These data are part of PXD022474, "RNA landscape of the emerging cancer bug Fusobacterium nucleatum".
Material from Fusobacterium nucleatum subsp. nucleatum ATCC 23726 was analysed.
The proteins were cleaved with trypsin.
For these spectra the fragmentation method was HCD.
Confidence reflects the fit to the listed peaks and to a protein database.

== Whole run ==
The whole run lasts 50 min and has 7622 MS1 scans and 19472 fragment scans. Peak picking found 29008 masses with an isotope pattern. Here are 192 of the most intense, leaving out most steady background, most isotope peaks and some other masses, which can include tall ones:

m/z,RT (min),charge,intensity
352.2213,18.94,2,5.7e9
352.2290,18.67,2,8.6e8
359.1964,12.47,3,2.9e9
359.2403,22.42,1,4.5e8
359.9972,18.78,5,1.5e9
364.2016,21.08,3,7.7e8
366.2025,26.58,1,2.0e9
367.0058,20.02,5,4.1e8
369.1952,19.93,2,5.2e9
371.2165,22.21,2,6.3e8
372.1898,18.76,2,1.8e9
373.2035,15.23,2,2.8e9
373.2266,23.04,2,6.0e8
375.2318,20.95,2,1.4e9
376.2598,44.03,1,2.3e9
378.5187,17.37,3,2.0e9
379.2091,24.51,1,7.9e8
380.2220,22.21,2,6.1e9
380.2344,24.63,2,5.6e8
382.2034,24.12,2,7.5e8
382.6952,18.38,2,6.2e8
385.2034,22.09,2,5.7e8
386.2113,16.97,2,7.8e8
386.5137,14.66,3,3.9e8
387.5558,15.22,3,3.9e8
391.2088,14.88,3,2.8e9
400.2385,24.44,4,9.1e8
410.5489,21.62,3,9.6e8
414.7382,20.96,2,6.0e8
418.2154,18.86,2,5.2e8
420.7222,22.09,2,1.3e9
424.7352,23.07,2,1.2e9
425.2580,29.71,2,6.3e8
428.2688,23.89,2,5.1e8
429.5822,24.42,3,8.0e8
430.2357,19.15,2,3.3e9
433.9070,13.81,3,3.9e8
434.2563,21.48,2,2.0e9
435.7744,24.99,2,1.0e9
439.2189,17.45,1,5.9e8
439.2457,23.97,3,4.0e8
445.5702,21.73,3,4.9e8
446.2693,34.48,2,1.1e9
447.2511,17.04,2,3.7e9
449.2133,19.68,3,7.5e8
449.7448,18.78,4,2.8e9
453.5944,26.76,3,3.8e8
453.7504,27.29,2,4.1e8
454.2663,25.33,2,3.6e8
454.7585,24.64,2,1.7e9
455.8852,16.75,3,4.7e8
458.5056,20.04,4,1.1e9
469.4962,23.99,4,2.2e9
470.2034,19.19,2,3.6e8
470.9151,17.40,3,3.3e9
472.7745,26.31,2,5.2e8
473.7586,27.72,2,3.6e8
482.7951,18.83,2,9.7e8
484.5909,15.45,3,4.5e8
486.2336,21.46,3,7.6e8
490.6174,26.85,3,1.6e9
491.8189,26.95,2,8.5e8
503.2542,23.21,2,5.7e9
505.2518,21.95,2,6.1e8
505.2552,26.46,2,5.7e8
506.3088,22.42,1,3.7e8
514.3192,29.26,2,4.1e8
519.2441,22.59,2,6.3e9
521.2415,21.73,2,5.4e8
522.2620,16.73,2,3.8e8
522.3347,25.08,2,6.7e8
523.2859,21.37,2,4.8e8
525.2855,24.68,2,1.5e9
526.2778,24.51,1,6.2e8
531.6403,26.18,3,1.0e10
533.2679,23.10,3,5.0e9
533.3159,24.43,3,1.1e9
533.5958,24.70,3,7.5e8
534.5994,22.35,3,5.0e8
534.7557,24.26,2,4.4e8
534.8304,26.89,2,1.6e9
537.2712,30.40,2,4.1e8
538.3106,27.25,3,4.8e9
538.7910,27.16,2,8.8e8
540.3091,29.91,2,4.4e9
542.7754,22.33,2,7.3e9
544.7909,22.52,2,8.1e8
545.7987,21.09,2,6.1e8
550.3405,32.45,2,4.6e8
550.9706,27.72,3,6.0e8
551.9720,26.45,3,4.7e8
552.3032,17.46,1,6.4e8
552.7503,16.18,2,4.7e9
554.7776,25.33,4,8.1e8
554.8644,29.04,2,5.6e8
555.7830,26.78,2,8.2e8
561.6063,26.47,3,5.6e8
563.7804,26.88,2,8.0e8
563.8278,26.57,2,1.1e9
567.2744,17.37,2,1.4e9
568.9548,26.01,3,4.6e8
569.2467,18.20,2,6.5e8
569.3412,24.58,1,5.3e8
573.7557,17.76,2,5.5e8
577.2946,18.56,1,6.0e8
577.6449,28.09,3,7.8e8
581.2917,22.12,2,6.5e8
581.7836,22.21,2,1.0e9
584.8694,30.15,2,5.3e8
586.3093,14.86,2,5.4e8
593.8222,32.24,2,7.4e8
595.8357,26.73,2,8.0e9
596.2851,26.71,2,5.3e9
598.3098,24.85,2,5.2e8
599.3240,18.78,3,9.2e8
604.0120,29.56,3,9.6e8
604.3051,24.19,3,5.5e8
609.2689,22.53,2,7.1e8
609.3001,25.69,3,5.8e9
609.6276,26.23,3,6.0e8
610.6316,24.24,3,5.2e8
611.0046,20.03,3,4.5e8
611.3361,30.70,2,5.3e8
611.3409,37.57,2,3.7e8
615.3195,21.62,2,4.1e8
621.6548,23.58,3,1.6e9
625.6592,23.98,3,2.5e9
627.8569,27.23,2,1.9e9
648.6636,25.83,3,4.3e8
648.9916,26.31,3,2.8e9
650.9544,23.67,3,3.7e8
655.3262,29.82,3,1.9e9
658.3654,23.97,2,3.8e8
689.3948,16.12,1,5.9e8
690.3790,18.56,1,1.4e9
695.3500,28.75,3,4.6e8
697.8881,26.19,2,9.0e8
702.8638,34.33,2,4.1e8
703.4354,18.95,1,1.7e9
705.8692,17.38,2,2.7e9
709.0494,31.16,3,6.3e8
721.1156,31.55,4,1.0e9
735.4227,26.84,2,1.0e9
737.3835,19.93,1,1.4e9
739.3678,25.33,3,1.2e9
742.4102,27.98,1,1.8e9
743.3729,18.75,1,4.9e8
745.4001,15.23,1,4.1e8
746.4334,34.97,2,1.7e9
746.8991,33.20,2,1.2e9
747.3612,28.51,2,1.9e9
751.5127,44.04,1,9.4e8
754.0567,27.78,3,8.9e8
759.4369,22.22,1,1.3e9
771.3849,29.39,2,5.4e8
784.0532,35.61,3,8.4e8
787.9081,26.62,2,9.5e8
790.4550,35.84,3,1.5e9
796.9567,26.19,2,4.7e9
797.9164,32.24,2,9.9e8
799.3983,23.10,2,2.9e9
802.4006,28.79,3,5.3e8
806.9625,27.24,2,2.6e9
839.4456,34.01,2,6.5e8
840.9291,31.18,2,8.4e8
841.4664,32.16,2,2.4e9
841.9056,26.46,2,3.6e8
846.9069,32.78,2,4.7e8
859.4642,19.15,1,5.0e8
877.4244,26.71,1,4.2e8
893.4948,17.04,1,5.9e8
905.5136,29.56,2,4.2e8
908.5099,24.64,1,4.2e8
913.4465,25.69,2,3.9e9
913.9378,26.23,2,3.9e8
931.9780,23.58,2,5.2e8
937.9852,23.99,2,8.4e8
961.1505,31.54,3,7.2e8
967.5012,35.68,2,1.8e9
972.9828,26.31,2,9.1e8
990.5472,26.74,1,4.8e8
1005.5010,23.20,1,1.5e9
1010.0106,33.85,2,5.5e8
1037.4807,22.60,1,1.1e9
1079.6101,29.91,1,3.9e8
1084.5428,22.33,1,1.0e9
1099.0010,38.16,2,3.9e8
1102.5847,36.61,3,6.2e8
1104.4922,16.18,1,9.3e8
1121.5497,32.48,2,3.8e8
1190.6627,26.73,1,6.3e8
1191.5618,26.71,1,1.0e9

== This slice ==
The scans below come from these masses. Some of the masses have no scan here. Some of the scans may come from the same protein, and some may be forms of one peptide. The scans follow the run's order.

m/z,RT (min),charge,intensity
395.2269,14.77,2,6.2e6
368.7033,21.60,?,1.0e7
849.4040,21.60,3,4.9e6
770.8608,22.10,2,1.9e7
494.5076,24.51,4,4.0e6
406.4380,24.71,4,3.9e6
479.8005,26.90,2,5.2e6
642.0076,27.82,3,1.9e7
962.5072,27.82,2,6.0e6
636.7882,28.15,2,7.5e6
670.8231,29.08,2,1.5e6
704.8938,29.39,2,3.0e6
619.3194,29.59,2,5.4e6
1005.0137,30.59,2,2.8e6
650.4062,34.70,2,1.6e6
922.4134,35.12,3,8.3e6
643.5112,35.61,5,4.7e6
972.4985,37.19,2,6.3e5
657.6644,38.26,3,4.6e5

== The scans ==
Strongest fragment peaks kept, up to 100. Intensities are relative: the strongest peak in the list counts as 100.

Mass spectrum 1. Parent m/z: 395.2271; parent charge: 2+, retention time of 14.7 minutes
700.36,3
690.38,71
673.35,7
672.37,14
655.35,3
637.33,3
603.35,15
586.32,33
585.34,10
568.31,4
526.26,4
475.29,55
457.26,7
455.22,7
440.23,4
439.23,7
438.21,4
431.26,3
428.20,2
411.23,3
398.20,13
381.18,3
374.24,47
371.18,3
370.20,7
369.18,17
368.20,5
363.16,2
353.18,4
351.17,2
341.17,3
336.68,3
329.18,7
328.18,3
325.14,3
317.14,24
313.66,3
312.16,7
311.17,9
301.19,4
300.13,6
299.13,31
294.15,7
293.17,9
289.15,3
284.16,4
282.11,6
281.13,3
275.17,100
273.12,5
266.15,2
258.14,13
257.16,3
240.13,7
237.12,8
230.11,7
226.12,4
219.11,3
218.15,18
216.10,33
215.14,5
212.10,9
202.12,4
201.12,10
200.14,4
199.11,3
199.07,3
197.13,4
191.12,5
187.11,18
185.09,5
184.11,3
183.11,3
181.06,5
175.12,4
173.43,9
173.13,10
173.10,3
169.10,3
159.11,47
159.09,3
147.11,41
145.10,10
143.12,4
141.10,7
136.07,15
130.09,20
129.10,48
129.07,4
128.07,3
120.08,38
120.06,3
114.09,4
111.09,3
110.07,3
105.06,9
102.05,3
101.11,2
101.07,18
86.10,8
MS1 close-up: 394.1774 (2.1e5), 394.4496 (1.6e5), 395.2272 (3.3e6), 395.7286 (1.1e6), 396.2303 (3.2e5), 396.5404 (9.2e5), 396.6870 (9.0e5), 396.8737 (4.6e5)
Peptide candidates:
1. VSQTVGAK	high, 99%
From: Glutaconyl-CoA decarboxylase subunit beta (gcdB, D5RC26)
Marked peaks: y3 275.17; y7 690.38; y5 475.29; y1-H2O 129.10; a2 159.11; y4 374.24; y1 147.11; internal SQ 216.10; y6-NH3 586.32; internal SQT-H2O 299.13; internal SQT 317.14; y1-NH3 130.09; immonium Q 101.07; y2 218.15; b2 187.11; y6 603.35; y7-H2O 672.37; b4-H2O 398.20; y3-NH3 258.14; y6-H2O 585.34; y2-NH3 201.12; internal QT-H2O 212.10; internal QTV-H2O 311.17; y6-H2O^2 293.17; internal QTV 329.18; internal QT 230.11; y7-NH3 673.35; y2-H2O 200.14; internal QT-CO 202.12; internal GA 129.07; y3-H2O 257.16; y7-H2O^2 336.68; b2-H2O 169.10; immonium K 101.11

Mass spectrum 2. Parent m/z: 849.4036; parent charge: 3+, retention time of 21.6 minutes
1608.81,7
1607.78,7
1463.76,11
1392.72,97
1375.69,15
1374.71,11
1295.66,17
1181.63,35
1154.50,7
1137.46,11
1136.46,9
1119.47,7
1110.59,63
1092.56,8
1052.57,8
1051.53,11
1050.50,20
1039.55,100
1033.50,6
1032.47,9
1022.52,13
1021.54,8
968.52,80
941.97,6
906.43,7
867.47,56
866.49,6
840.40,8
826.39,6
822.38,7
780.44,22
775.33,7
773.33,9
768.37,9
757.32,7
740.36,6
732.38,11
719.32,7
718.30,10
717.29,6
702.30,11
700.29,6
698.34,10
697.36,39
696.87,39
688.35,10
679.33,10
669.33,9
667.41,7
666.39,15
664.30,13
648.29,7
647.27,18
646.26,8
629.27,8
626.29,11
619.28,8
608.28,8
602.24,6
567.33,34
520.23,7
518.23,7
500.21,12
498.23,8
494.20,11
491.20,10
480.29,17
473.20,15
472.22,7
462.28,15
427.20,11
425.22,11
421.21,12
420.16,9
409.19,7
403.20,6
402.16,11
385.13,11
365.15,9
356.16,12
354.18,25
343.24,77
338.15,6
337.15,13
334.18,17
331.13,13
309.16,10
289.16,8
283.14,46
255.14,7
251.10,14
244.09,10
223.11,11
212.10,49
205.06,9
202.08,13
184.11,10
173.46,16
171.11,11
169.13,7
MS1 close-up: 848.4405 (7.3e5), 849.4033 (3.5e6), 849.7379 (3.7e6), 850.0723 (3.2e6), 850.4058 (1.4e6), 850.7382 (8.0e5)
Peptide candidates:
1. GLYSNEAGM(ox)GSAPNAAATSNVSHPVK	high, 99%
From: Alanine:cation symporter family protein (DNF10_10105, A0A323U7V2)
Marked peaks: y10 1039.55; y14 1392.72; y9 968.52; y3 343.24; y11 1110.59; y8 867.47; internal PN 212.10; internal APN 283.14; y14^2 696.87; y12 1181.63; y5 567.33; internal APNA 354.18; y7 780.44; b6-NH3 647.27; y13 1295.66; b3 334.18; y4 480.29; y4-H2O 462.28; y14-NH3 1375.69; y6 666.39; internal YS 251.10; b6 664.30; internal SNE 331.13; internal SN 202.08; y10-NH3 1022.52; b4 421.21; b12-NH3 1137.46; y15 1463.76; internal YS-CO 223.11; y15^2 732.38; b2 171.11; y14-H2O 1374.71; internal PNAAA 425.22; internal NE 244.09; y14-NH3^2 688.35; b7-NH3 718.30; internal PN-CO 184.11; internal GM(ox) 205.06; b12-H2O 1136.46; internal YSN 365.15; y10-H2O 1021.54; y11-H2O 1092.56; b5-NH3 518.23; y17 1607.78; y19^2 906.43; b12 1154.50; b8-NH3 775.33; b4-H2O 403.20; y20^2 941.97

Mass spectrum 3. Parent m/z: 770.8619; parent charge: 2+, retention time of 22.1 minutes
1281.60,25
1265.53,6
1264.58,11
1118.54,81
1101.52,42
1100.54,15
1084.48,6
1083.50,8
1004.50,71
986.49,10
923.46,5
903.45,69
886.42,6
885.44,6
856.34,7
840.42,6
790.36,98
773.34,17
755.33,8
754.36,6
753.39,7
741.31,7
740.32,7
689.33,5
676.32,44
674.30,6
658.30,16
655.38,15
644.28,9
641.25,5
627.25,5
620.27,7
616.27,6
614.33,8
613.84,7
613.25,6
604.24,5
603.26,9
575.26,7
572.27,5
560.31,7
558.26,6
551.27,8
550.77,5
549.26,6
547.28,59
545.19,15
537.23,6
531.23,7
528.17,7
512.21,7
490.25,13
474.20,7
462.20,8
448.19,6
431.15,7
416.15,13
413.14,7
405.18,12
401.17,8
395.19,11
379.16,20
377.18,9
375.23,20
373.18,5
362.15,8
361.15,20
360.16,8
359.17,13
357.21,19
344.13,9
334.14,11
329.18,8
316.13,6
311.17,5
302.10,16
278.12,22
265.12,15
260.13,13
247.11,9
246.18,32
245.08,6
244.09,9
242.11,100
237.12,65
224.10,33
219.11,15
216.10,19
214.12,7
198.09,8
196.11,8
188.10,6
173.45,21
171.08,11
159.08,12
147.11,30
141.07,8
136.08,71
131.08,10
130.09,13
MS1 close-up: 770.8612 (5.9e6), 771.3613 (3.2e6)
Peptide candidates:
1. ASTYNTLNEGDEVK	high, 99%
From: ABC transporter, ATP-binding protein (HMPREF0397_0119, D5RA84)
Marked peaks: b3-H2O 242.11; y7 790.36; y10 1118.54; y9 1004.50; immonium Y 136.08; y8 903.45; internal TY-CO 237.12; y5 547.28; y6 676.32; y10-NH3 1101.52; y2 246.18; y1 147.11; y11 1281.60; internal YN 278.12; internal TYN-H2O 361.15; internal TYN 379.16; y3 375.23; internal NT 216.10; y3-H2O 357.21; y7-NH3 773.34; internal EGD 302.10; y10-H2O 1100.54; internal TY 265.12; internal NEGD 416.15; b3 260.13; y1-NH3 130.09; y4 490.25; b4-H2O 405.18; b2 159.08; y11-NH3 1264.58; a2 131.08; y9-H2O 986.49; internal NE 244.09; internal TY-H2O 247.11; internal NT-H2O 198.09; internal NTL 329.18; internal GDEV 401.17; b2-H2O 141.07; b6-H2O 620.27; y8-NH3 886.42; b5 537.23; internal DE 245.08; internal NT-CO 188.10; y8-H2O 885.44; internal NTL-H2O 311.17; y10-H2O^2 550.77

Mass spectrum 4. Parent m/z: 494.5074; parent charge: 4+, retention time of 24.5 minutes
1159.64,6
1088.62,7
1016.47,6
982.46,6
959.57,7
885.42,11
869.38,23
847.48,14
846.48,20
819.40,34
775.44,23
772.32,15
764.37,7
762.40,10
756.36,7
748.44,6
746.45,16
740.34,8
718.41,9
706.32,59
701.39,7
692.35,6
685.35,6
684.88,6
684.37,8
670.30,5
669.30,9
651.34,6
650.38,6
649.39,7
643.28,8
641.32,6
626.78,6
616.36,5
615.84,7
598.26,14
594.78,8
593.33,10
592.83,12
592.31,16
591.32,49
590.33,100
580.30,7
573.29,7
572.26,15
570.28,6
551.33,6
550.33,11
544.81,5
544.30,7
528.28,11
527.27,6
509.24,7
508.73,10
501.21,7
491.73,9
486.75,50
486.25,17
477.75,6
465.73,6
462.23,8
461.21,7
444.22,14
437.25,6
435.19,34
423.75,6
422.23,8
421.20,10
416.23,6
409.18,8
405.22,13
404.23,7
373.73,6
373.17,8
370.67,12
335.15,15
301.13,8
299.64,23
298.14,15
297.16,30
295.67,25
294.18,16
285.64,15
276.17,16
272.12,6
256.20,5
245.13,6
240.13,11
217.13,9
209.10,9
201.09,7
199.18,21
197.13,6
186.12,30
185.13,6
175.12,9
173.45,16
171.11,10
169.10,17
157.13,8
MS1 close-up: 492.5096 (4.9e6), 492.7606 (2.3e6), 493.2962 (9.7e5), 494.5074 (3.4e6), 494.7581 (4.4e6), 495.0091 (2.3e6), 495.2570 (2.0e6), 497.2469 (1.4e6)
Peptide candidates:
1. FPAEYHAAELAGKPAQFK	high, 99%
From: Trigger factor (tig, Q8R5Z2)
Marked peaks: y5 590.33; b8-H2O^2 435.19; internal PAQ 297.16; y5^2 295.67; y7 775.44; y8 846.48; y2 294.18; internal PAQF 444.22; internal PAEYH 598.26; y3-NH3 405.22; b9^2 508.73; internal PAEYHA 669.30; a2 217.13; internal HAAE 409.18; b6^2 373.17; y13^2 684.37; y9 959.57; y10 1088.62; y3-H2O 404.23; y12^2 615.84; y6-NH3 701.39; internal AEYH 501.21; internal AAE 272.12; y8^2 423.75; y11 1159.64; b2 245.13; y10^2 544.81

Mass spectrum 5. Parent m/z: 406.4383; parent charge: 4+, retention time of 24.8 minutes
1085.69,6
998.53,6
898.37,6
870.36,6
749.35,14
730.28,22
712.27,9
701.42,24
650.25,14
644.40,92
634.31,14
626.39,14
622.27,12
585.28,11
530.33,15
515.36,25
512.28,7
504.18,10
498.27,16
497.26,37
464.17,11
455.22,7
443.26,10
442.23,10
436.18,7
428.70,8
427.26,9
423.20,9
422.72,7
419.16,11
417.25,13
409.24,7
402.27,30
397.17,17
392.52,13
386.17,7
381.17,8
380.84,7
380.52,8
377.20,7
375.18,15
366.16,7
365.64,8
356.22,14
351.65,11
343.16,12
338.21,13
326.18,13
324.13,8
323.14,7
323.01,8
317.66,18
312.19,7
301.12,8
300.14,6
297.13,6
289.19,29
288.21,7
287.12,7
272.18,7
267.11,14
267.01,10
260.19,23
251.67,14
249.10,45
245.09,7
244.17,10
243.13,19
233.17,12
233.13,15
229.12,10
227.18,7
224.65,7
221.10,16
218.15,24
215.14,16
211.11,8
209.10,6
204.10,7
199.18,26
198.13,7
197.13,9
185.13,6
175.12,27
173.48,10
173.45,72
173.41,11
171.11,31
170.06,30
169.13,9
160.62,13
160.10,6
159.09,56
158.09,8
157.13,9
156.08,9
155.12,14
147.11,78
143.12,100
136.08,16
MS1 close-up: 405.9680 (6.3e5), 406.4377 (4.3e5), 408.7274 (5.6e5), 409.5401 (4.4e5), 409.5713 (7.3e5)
Peptide candidates: unidentified

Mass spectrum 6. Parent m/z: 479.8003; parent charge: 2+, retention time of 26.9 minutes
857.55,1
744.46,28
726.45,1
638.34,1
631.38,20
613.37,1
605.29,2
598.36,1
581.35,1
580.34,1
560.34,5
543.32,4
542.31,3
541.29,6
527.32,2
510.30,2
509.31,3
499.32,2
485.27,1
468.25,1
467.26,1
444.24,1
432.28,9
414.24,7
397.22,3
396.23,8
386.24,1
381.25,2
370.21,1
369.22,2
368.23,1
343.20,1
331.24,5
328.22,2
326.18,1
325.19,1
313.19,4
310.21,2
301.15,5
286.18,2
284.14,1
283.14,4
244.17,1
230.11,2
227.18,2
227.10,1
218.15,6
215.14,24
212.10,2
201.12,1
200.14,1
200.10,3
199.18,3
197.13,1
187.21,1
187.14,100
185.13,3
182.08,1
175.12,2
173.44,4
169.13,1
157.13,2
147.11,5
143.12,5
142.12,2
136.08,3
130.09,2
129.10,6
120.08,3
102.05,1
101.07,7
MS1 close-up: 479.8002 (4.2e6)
Peptide candidates:
1. TLLAQTLAK	high, 99%
From: ATP-dependent Clp protease ATP-binding subunit ClpX (clpX, Q8RHJ9)
Marked peaks: a2 187.14; y7 744.46; b2 215.14; y6 631.38; y4 432.28; internal LAQT 414.24; immonium Q 101.07; y2 218.15; y1-H2O 129.10; y5 560.34; y3 331.24; y1 147.11; internal AQT 301.15; internal AQT-H2O 283.14; y5-NH3 543.32; internal LAQ 313.19; internal LL-CO 199.18; b5-H2O 509.31; internal AQ 200.10; internal LA 185.13; internal LA-CO 157.13; b5 527.32; b4-H2O 381.25; y1-NH3 130.09; internal QT 230.11; b3 328.22; internal QT-H2O 212.10; a5 499.32; b3-H2O 310.21; internal TLA 286.18; internal LL 227.18; b5-NH3 510.30; y7-H2O 726.45; b2-H2O 197.13; internal QTL 343.20; internal QTL-H2O 325.19; y2-NH3 201.12; y8 857.55; y2-H2O 200.14; y6-H2O 613.37

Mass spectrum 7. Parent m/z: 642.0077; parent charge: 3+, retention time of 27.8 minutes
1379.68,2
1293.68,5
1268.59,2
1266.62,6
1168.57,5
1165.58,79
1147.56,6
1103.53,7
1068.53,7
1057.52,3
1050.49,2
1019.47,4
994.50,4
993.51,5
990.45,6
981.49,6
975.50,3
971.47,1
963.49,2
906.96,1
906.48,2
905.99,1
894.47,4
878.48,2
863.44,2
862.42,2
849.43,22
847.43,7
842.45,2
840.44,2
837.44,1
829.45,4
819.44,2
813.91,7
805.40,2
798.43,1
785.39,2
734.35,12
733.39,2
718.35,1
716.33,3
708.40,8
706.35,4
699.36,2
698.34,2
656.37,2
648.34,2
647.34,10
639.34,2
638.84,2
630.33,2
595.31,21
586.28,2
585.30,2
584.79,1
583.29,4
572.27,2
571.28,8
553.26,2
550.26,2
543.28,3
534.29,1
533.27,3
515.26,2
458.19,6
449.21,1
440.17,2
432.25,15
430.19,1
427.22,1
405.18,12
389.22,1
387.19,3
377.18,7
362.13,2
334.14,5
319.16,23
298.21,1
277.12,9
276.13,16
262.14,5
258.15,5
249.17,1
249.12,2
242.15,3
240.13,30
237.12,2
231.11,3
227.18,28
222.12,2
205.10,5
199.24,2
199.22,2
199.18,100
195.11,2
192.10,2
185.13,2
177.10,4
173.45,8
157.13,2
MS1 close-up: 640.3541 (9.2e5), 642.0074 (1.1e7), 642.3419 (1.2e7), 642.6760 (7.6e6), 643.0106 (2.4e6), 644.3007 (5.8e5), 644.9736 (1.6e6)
Peptide candidates:
1. LIAGFEKPSSGEIYIGDK	high, 99%
From: ABC transporter, ATP-binding protein (HMPREF0397_0119, D5RA84)
Marked peaks: a2 199.18; y11 1165.58; internal EK-H2O 240.13; b2 227.18; y3 319.16; y16^2 849.43; y5 595.31; internal AGF 276.13; y4 432.25; internal AGFE 405.18; y12^2 647.34; internal PSSGEI 571.28; y6 708.40; y10 1068.53; y15^2 813.91; internal PSSGE 458.19; y11-H2O 1147.56; y9 981.49; internal EK 258.15; y12 1293.68; internal GFE 334.14; internal GF 205.10; y2 262.14; internal GF-CO 177.10; y8 894.47; y11^2 583.29; internal SGEI 387.19; internal IAG 242.15; y12-NH3^2 iso1 639.34; y14^2 785.39; y15-NH3^2 805.40; internal IA 185.13; y12-NH3^2 638.84; y9-H2O 963.49; y7-H2O 819.44; y7 837.44; b3 298.21; internal YIGD 449.21; internal IAGF 389.22

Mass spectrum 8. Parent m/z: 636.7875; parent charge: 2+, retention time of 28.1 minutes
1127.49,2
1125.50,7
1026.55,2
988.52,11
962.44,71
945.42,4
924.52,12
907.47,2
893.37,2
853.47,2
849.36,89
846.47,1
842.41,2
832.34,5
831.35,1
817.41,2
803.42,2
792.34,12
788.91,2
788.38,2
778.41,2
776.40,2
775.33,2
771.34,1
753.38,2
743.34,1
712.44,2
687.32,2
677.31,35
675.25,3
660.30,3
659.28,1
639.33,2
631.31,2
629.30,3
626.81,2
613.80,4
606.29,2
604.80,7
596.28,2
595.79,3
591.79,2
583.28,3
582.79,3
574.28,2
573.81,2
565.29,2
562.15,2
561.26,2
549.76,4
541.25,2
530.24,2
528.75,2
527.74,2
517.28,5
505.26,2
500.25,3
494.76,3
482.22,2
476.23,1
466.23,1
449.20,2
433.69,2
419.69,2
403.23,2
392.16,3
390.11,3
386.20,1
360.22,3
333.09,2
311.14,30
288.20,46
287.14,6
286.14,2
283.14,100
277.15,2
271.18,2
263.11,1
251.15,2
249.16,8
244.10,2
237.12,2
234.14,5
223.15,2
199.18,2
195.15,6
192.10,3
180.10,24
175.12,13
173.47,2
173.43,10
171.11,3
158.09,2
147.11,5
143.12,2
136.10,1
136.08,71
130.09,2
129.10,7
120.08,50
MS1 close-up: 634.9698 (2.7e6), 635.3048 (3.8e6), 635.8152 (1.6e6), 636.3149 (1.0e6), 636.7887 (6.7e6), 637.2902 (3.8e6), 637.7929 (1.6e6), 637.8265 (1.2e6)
Peptide candidates:
1. FYLGDC(cam)NDLR	high, 99%
From: ABC transporter, ATP-binding protein (HMPREF0397_0119, D5RA84)
Marked peaks: a2 283.14; y7 849.36; y8 962.44; immonium Y 136.08; immonium F 120.08; y2 288.20; y5 677.31; b2 311.14; y1 175.12; y6 792.34; internal YL-CO 249.16; y9 1125.50; y4 517.28; y8-NH3 945.42; y4-NH3 500.25; internal LG 171.11; y3 403.23; y1-NH3 158.09; y2-NH3 271.18; internal LG-CO 143.12; internal GDC(cam) 333.09; internal YL 277.15; y3-NH3 386.20

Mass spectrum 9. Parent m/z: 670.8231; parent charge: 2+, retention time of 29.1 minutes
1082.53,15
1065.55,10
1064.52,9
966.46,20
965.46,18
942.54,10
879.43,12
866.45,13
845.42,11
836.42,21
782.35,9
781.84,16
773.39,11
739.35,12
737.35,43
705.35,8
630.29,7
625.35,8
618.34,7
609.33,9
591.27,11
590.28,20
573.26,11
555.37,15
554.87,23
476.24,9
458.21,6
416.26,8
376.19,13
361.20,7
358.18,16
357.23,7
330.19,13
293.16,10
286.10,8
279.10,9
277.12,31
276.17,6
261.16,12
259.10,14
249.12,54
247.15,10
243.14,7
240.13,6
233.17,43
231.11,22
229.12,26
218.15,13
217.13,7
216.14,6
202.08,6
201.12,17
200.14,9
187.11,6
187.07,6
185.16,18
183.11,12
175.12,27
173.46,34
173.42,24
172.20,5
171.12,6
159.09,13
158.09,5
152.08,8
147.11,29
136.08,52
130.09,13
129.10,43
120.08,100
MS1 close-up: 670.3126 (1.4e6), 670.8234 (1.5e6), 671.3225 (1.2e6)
Peptide candidates:
1. EFVEVFNEEAK	high, 99%
From: GMP synthase [glutamine-hydrolyzing] (guaA, Q8RDR4)
Marked peaks: immonium F 120.08; a2 249.12; y1-H2O 129.10; y6 737.35; b2 277.12; y1 147.11; y7 836.42; y8 iso1 966.46; y5 590.28; y8 965.46; y2-NH3 201.12; b3-H2O 358.18; y2 218.15; b3 376.19; y1-NH3 130.09; y2-H2O 200.14; y9 1064.52; y4 476.24

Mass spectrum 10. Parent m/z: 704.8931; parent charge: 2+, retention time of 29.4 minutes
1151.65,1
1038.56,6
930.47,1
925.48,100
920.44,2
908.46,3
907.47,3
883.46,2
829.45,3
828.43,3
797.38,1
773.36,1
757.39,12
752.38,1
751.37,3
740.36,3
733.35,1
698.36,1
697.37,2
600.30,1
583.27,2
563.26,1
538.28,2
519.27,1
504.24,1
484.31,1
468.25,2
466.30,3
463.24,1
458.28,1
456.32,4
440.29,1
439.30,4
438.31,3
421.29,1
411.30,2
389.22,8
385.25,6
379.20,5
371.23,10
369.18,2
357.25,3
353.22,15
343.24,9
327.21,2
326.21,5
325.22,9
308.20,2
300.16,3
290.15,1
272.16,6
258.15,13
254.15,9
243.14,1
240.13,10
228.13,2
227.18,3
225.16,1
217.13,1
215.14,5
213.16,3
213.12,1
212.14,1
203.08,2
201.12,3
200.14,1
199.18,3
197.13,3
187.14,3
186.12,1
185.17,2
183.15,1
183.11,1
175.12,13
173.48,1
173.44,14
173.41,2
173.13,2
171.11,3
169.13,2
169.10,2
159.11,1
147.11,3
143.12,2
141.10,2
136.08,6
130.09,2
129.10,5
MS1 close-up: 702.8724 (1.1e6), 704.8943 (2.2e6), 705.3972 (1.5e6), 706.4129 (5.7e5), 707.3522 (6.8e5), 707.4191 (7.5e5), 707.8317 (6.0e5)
Peptide candidates:
1. VGTLIPAPGVDVDR	high, 99%
From: Protein translocase subunit SecY (secY, D5RFA9)
Marked peaks: y9 925.48; b4-H2O 353.22; y1 175.12; b3 258.15; y7 757.39; b4 371.23; b3-H2O 240.13; internal PGV 254.15; a4 343.24; y3 389.22; y10 1038.56; internal GTL 272.16; internal GTLI 385.25; a2 129.10; y7^2 379.20; internal TL 215.14; a5 456.32; b5-H2O 466.30; y8 828.43; y9-NH3 908.46; internal LI 227.18; y9-H2O 907.47; y7-NH3 740.36; internal TL-H2O 197.13; internal LI-CO 199.18; internal TL-CO 187.14; internal PA 169.10; internal PA-CO 141.10; internal PGVDV 468.25; b5 484.31; y9^2 463.24; y4 504.24; y11 1151.65; y2 290.15

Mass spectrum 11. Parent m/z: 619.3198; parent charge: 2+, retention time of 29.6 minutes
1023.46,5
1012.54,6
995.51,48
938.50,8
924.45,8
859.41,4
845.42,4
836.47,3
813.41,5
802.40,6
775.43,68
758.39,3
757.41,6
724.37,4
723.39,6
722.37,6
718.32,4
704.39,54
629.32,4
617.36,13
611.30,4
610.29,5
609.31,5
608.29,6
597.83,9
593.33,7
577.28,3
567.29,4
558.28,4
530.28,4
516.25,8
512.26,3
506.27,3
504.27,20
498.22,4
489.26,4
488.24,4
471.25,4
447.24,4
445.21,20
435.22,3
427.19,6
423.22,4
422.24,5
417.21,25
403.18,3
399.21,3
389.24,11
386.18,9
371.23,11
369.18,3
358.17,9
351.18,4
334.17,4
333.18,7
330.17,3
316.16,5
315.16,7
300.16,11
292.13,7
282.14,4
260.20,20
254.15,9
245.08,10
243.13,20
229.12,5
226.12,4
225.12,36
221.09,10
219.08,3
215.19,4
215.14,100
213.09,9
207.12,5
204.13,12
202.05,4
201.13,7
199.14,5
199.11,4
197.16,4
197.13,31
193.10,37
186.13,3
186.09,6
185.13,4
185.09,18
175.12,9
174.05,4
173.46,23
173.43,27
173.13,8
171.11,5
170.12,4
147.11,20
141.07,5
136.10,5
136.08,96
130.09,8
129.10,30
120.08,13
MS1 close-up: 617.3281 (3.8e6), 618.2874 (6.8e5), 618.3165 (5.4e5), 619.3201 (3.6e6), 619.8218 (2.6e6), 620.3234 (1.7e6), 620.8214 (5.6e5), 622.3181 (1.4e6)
Peptide candidates:
1. ELGYASLDELK	high, 99%
From: Trigger factor (tig, Q8R5Z2)
Marked peaks: a2 215.14; immonium Y 136.08; y7 775.43; y6 704.39; y9 995.51; internal GY-CO 193.10; b2-H2O 225.12; y1-H2O 129.10; y4 504.27; y1 147.11; b2 243.13; b4-H2O 445.21; y2 260.20; y5 617.36; y3-H2O 371.23; y3 389.24; b3 300.16; internal DE 245.08; internal GY 221.09; internal SL-CO 173.13; y1-NH3 130.09; y8 938.50; b5-H2O 516.25; internal SL 201.13; internal GYA 292.13; y7-H2O 757.41; internal LD 229.12; internal LG 171.11; internal LDEL 471.25; y9-H2O^2 489.26; y7-NH3 758.39

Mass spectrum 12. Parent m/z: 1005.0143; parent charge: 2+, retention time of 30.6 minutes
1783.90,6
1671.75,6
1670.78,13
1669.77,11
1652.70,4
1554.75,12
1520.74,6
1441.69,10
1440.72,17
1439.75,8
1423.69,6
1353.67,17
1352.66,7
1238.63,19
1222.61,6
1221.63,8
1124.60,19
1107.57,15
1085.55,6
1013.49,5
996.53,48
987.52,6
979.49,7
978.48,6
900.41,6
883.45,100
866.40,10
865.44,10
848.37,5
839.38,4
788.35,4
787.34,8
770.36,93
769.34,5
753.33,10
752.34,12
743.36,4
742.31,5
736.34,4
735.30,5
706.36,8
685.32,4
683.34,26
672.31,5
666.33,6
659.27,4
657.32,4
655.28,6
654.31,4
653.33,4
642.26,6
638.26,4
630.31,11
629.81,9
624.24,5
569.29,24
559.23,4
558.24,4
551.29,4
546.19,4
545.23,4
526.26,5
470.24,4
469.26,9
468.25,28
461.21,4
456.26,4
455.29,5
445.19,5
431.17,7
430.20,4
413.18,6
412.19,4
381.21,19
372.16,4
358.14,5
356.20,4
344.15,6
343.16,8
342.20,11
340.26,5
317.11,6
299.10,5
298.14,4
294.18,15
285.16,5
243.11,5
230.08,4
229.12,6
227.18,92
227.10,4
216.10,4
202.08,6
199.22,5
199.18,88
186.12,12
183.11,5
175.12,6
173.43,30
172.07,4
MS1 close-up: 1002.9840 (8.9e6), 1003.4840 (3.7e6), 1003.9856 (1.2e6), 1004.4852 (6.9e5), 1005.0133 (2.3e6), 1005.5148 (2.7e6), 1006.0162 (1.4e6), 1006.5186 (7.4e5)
Peptide candidates:
1. ILLDNSN(deam)NQILSNTSSFK	fairly high, 95%
From: ABC transporter, ATP-binding protein (HMPREF0397_0119, D5RA84)
Marked peaks: y8 883.45; y7 770.36; b2 227.18; a2 199.18; y9 996.53; y4 468.25; y6 683.34; y5 569.29; y11 1238.63; y3 381.21; y10 1124.60; b13 1440.72; y12 1353.67; y10-NH3 1107.57; y2 294.18; y15 iso1 1670.78; y14 1554.75; y15 1669.77; internal LLD 342.20; y8-H2O 865.44; y7-NH3 753.33; b11-H2O 1221.63; y9-NH3 979.49; internal NS 202.08; b13-NH3 1423.69; b11-NH3 1222.61; internal LD 229.12; internal DNS 317.11; b3 340.26; internal NQ 243.11; b4 455.29; b9 1013.49; internal DN 230.08; internal NT 216.10; y5-H2O 551.29

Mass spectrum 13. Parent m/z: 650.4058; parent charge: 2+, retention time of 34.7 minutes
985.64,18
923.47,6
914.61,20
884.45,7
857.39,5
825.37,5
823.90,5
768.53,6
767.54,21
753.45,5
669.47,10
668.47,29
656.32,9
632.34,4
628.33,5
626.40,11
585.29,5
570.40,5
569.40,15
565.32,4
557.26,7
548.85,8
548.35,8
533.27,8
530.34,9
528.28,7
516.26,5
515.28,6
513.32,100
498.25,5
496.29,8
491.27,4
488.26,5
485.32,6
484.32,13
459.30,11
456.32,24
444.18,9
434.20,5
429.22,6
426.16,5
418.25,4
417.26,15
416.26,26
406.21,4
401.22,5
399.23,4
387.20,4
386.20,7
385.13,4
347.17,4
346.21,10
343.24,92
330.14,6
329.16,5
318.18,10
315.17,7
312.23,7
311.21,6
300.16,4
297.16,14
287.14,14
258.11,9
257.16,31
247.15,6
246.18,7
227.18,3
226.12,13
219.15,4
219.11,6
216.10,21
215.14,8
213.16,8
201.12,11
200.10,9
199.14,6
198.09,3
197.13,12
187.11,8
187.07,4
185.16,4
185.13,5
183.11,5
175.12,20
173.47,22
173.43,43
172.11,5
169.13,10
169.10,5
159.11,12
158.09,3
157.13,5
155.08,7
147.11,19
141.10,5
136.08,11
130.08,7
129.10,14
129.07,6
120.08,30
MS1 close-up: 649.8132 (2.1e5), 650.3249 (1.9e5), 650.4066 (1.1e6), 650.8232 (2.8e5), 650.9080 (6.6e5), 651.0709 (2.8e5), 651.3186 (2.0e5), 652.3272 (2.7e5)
Peptide candidates:
1. VSQAFVVLLPVK	high, 99%
From: GMP synthase [glutamine-hydrolyzing] (guaA, Q8RDR4)
Marked peaks: y3 343.24; immonium F 120.08; y6 668.47; y4 456.32; y7 767.54; y8 914.61; y1 147.11; y9 985.64; y5 569.40; b3-H2O 297.16; y1-H2O 129.10; internal SQA 287.14; a2 159.11; internal FVVL 459.30; internal FVV 346.21; internal AFV 318.18; b2 187.11; y10-NH3^2 548.85; b5 533.27; b3 315.17; internal VVL 312.23; y1-NH3 130.08; y2 246.18; b4 386.20; b2-H2O 169.10; internal SQAF 434.20; b6 632.34; internal QAF 347.17

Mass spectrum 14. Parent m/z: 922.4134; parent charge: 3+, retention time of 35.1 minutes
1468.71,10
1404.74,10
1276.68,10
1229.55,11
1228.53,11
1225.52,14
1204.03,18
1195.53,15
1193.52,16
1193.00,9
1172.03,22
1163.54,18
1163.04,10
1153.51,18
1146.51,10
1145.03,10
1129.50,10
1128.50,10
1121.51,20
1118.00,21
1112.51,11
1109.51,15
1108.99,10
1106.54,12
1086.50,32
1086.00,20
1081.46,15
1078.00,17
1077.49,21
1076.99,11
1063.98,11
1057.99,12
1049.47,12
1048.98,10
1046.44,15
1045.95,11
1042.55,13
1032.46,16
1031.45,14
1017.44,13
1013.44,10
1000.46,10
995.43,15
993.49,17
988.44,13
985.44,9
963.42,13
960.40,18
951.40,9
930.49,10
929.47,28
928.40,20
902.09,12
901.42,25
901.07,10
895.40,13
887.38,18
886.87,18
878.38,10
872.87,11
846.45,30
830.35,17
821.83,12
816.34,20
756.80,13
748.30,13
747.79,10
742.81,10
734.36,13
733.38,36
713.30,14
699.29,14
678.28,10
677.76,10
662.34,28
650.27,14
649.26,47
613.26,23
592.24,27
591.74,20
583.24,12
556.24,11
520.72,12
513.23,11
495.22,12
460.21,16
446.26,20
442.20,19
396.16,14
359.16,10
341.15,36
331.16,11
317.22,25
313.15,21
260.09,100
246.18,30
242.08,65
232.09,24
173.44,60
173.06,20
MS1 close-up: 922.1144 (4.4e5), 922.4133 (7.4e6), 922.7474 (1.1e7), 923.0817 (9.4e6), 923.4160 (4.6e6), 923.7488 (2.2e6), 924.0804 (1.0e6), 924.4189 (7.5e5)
Peptide candidates: not identified

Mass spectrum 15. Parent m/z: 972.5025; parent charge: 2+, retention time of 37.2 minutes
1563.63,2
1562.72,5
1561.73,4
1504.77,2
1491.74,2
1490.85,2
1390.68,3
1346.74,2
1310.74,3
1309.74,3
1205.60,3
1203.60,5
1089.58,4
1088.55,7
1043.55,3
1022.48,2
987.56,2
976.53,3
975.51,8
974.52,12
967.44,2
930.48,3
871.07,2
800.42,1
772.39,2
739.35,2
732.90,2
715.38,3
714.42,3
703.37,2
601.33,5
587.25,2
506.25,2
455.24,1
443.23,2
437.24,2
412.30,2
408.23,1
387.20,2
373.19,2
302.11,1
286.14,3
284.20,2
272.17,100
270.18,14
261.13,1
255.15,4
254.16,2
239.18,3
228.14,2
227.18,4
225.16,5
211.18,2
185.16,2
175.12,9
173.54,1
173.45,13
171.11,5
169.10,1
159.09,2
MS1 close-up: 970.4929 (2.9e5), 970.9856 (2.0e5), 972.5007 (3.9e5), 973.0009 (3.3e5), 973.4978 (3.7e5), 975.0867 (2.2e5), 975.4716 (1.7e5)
Peptide candidates:
1. LGVLGDWDNPYLTLDPR	high, 99%
From: Isoleucine--tRNA ligase (ileS, Q8RH47)
Marked peaks: y2 272.17; b3 270.18; y8 974.52; y1 175.12; y13 iso1 1562.72; y10 1203.60; y5 601.33; b2 171.11; y2-NH3 255.15; y13 1561.73; y6 714.42; internal LGD 286.14; immonium W 159.09; y3 387.20; y2-H2O 254.16; internal PYLTLD 703.37; internal DW 302.11

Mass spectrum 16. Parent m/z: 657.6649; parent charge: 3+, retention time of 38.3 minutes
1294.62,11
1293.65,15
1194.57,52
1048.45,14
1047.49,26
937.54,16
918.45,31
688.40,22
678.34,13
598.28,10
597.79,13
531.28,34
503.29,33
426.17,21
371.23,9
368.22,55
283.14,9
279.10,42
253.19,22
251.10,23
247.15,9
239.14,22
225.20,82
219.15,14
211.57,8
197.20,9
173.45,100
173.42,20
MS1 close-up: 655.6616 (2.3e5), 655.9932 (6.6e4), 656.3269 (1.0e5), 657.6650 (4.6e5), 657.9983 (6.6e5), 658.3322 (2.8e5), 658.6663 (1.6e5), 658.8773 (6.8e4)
Peptide candidates:
1. (+26)-ILDYFVFEDDGKDQIK	fairly high, 90%
From: ABC transporter, ATP-binding protein (HMPREF0397_0119, D5RA84)
Marked peaks: a2 225.20; b3 368.22; y10 1194.57; internal DY 279.10; b4 531.28; y4 503.29; y8 918.45; y9 1047.49; internal DY-CO 251.10; b2 253.19; y6 688.40; internal DYF 426.17; y11 1293.65; internal FV-CO 219.15; b5 678.34; y10^2 597.79; y3-NH3 371.23; internal FV 247.15

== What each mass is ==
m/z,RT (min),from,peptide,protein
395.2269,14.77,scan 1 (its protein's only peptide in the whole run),VSQTVGAK,gcdB (rests on one peptide)
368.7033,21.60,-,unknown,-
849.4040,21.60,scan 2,GLYSNEAGM(ox)GSAPNAAATSNVSHPVK,Alanine:cation symporter family protein (A0A323U7V2)
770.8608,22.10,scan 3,ASTYNTLNEGDEVK,"ABC transporter, ATP-binding protein (D5RA84)"
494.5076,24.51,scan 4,FPAEYHAAELAGKPAQFK,tig
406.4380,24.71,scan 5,unknown,-
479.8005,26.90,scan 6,TLLAQTLAK,clpX
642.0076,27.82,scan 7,LIAGFEKPSSGEIYIGDK,"ABC transporter, ATP-binding protein (D5RA84)"
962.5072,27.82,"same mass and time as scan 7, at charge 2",LIAGFEKPSSGEIYIGDK,"ABC transporter, ATP-binding protein (D5RA84)"
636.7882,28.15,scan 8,FYLGDC(cam)NDLR,"ABC transporter, ATP-binding protein (D5RA84)"
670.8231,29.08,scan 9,EFVEVFNEEAK,guaA
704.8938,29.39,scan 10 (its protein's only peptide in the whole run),VGTLIPAPGVDVDR,secY (rests on one peptide)
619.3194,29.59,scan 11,ELGYASLDELK,tig
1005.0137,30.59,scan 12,ILLDNSN(deam)NQILSNTSSFK,"ABC transporter, ATP-binding protein (D5RA84)"
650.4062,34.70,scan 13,VSQAFVVLLPVK,guaA
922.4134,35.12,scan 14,unknown,-
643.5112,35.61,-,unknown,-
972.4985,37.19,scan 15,LGVLGDWDNPYLTLDPR,ileS
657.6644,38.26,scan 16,(+26)-ILDYFVFEDDGKDQIK,"ABC transporter, ATP-binding protein (D5RA84)"

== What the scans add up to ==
- Scans 3, 7, 8, 12 and 16: 5 peptides of ABC transporter, ATP-binding protein (HMPREF0397_0119, D5RA84). These scans cover residues 48-65, 253-270, 298-307, 322-335 and 338-353 of its 356 residues.
- Scans 4 and 11: 2 peptides of Trigger factor (tig, Q8R5Z2). These scans cover residues 218-235 and 256-266 of its 429 residues.
- Scans 9 and 13: 2 peptides of GMP synthase [glutamine-hydrolyzing] (guaA, Q8RDR4). These scans cover residues 302-312 and 431-442 of its 512 residues.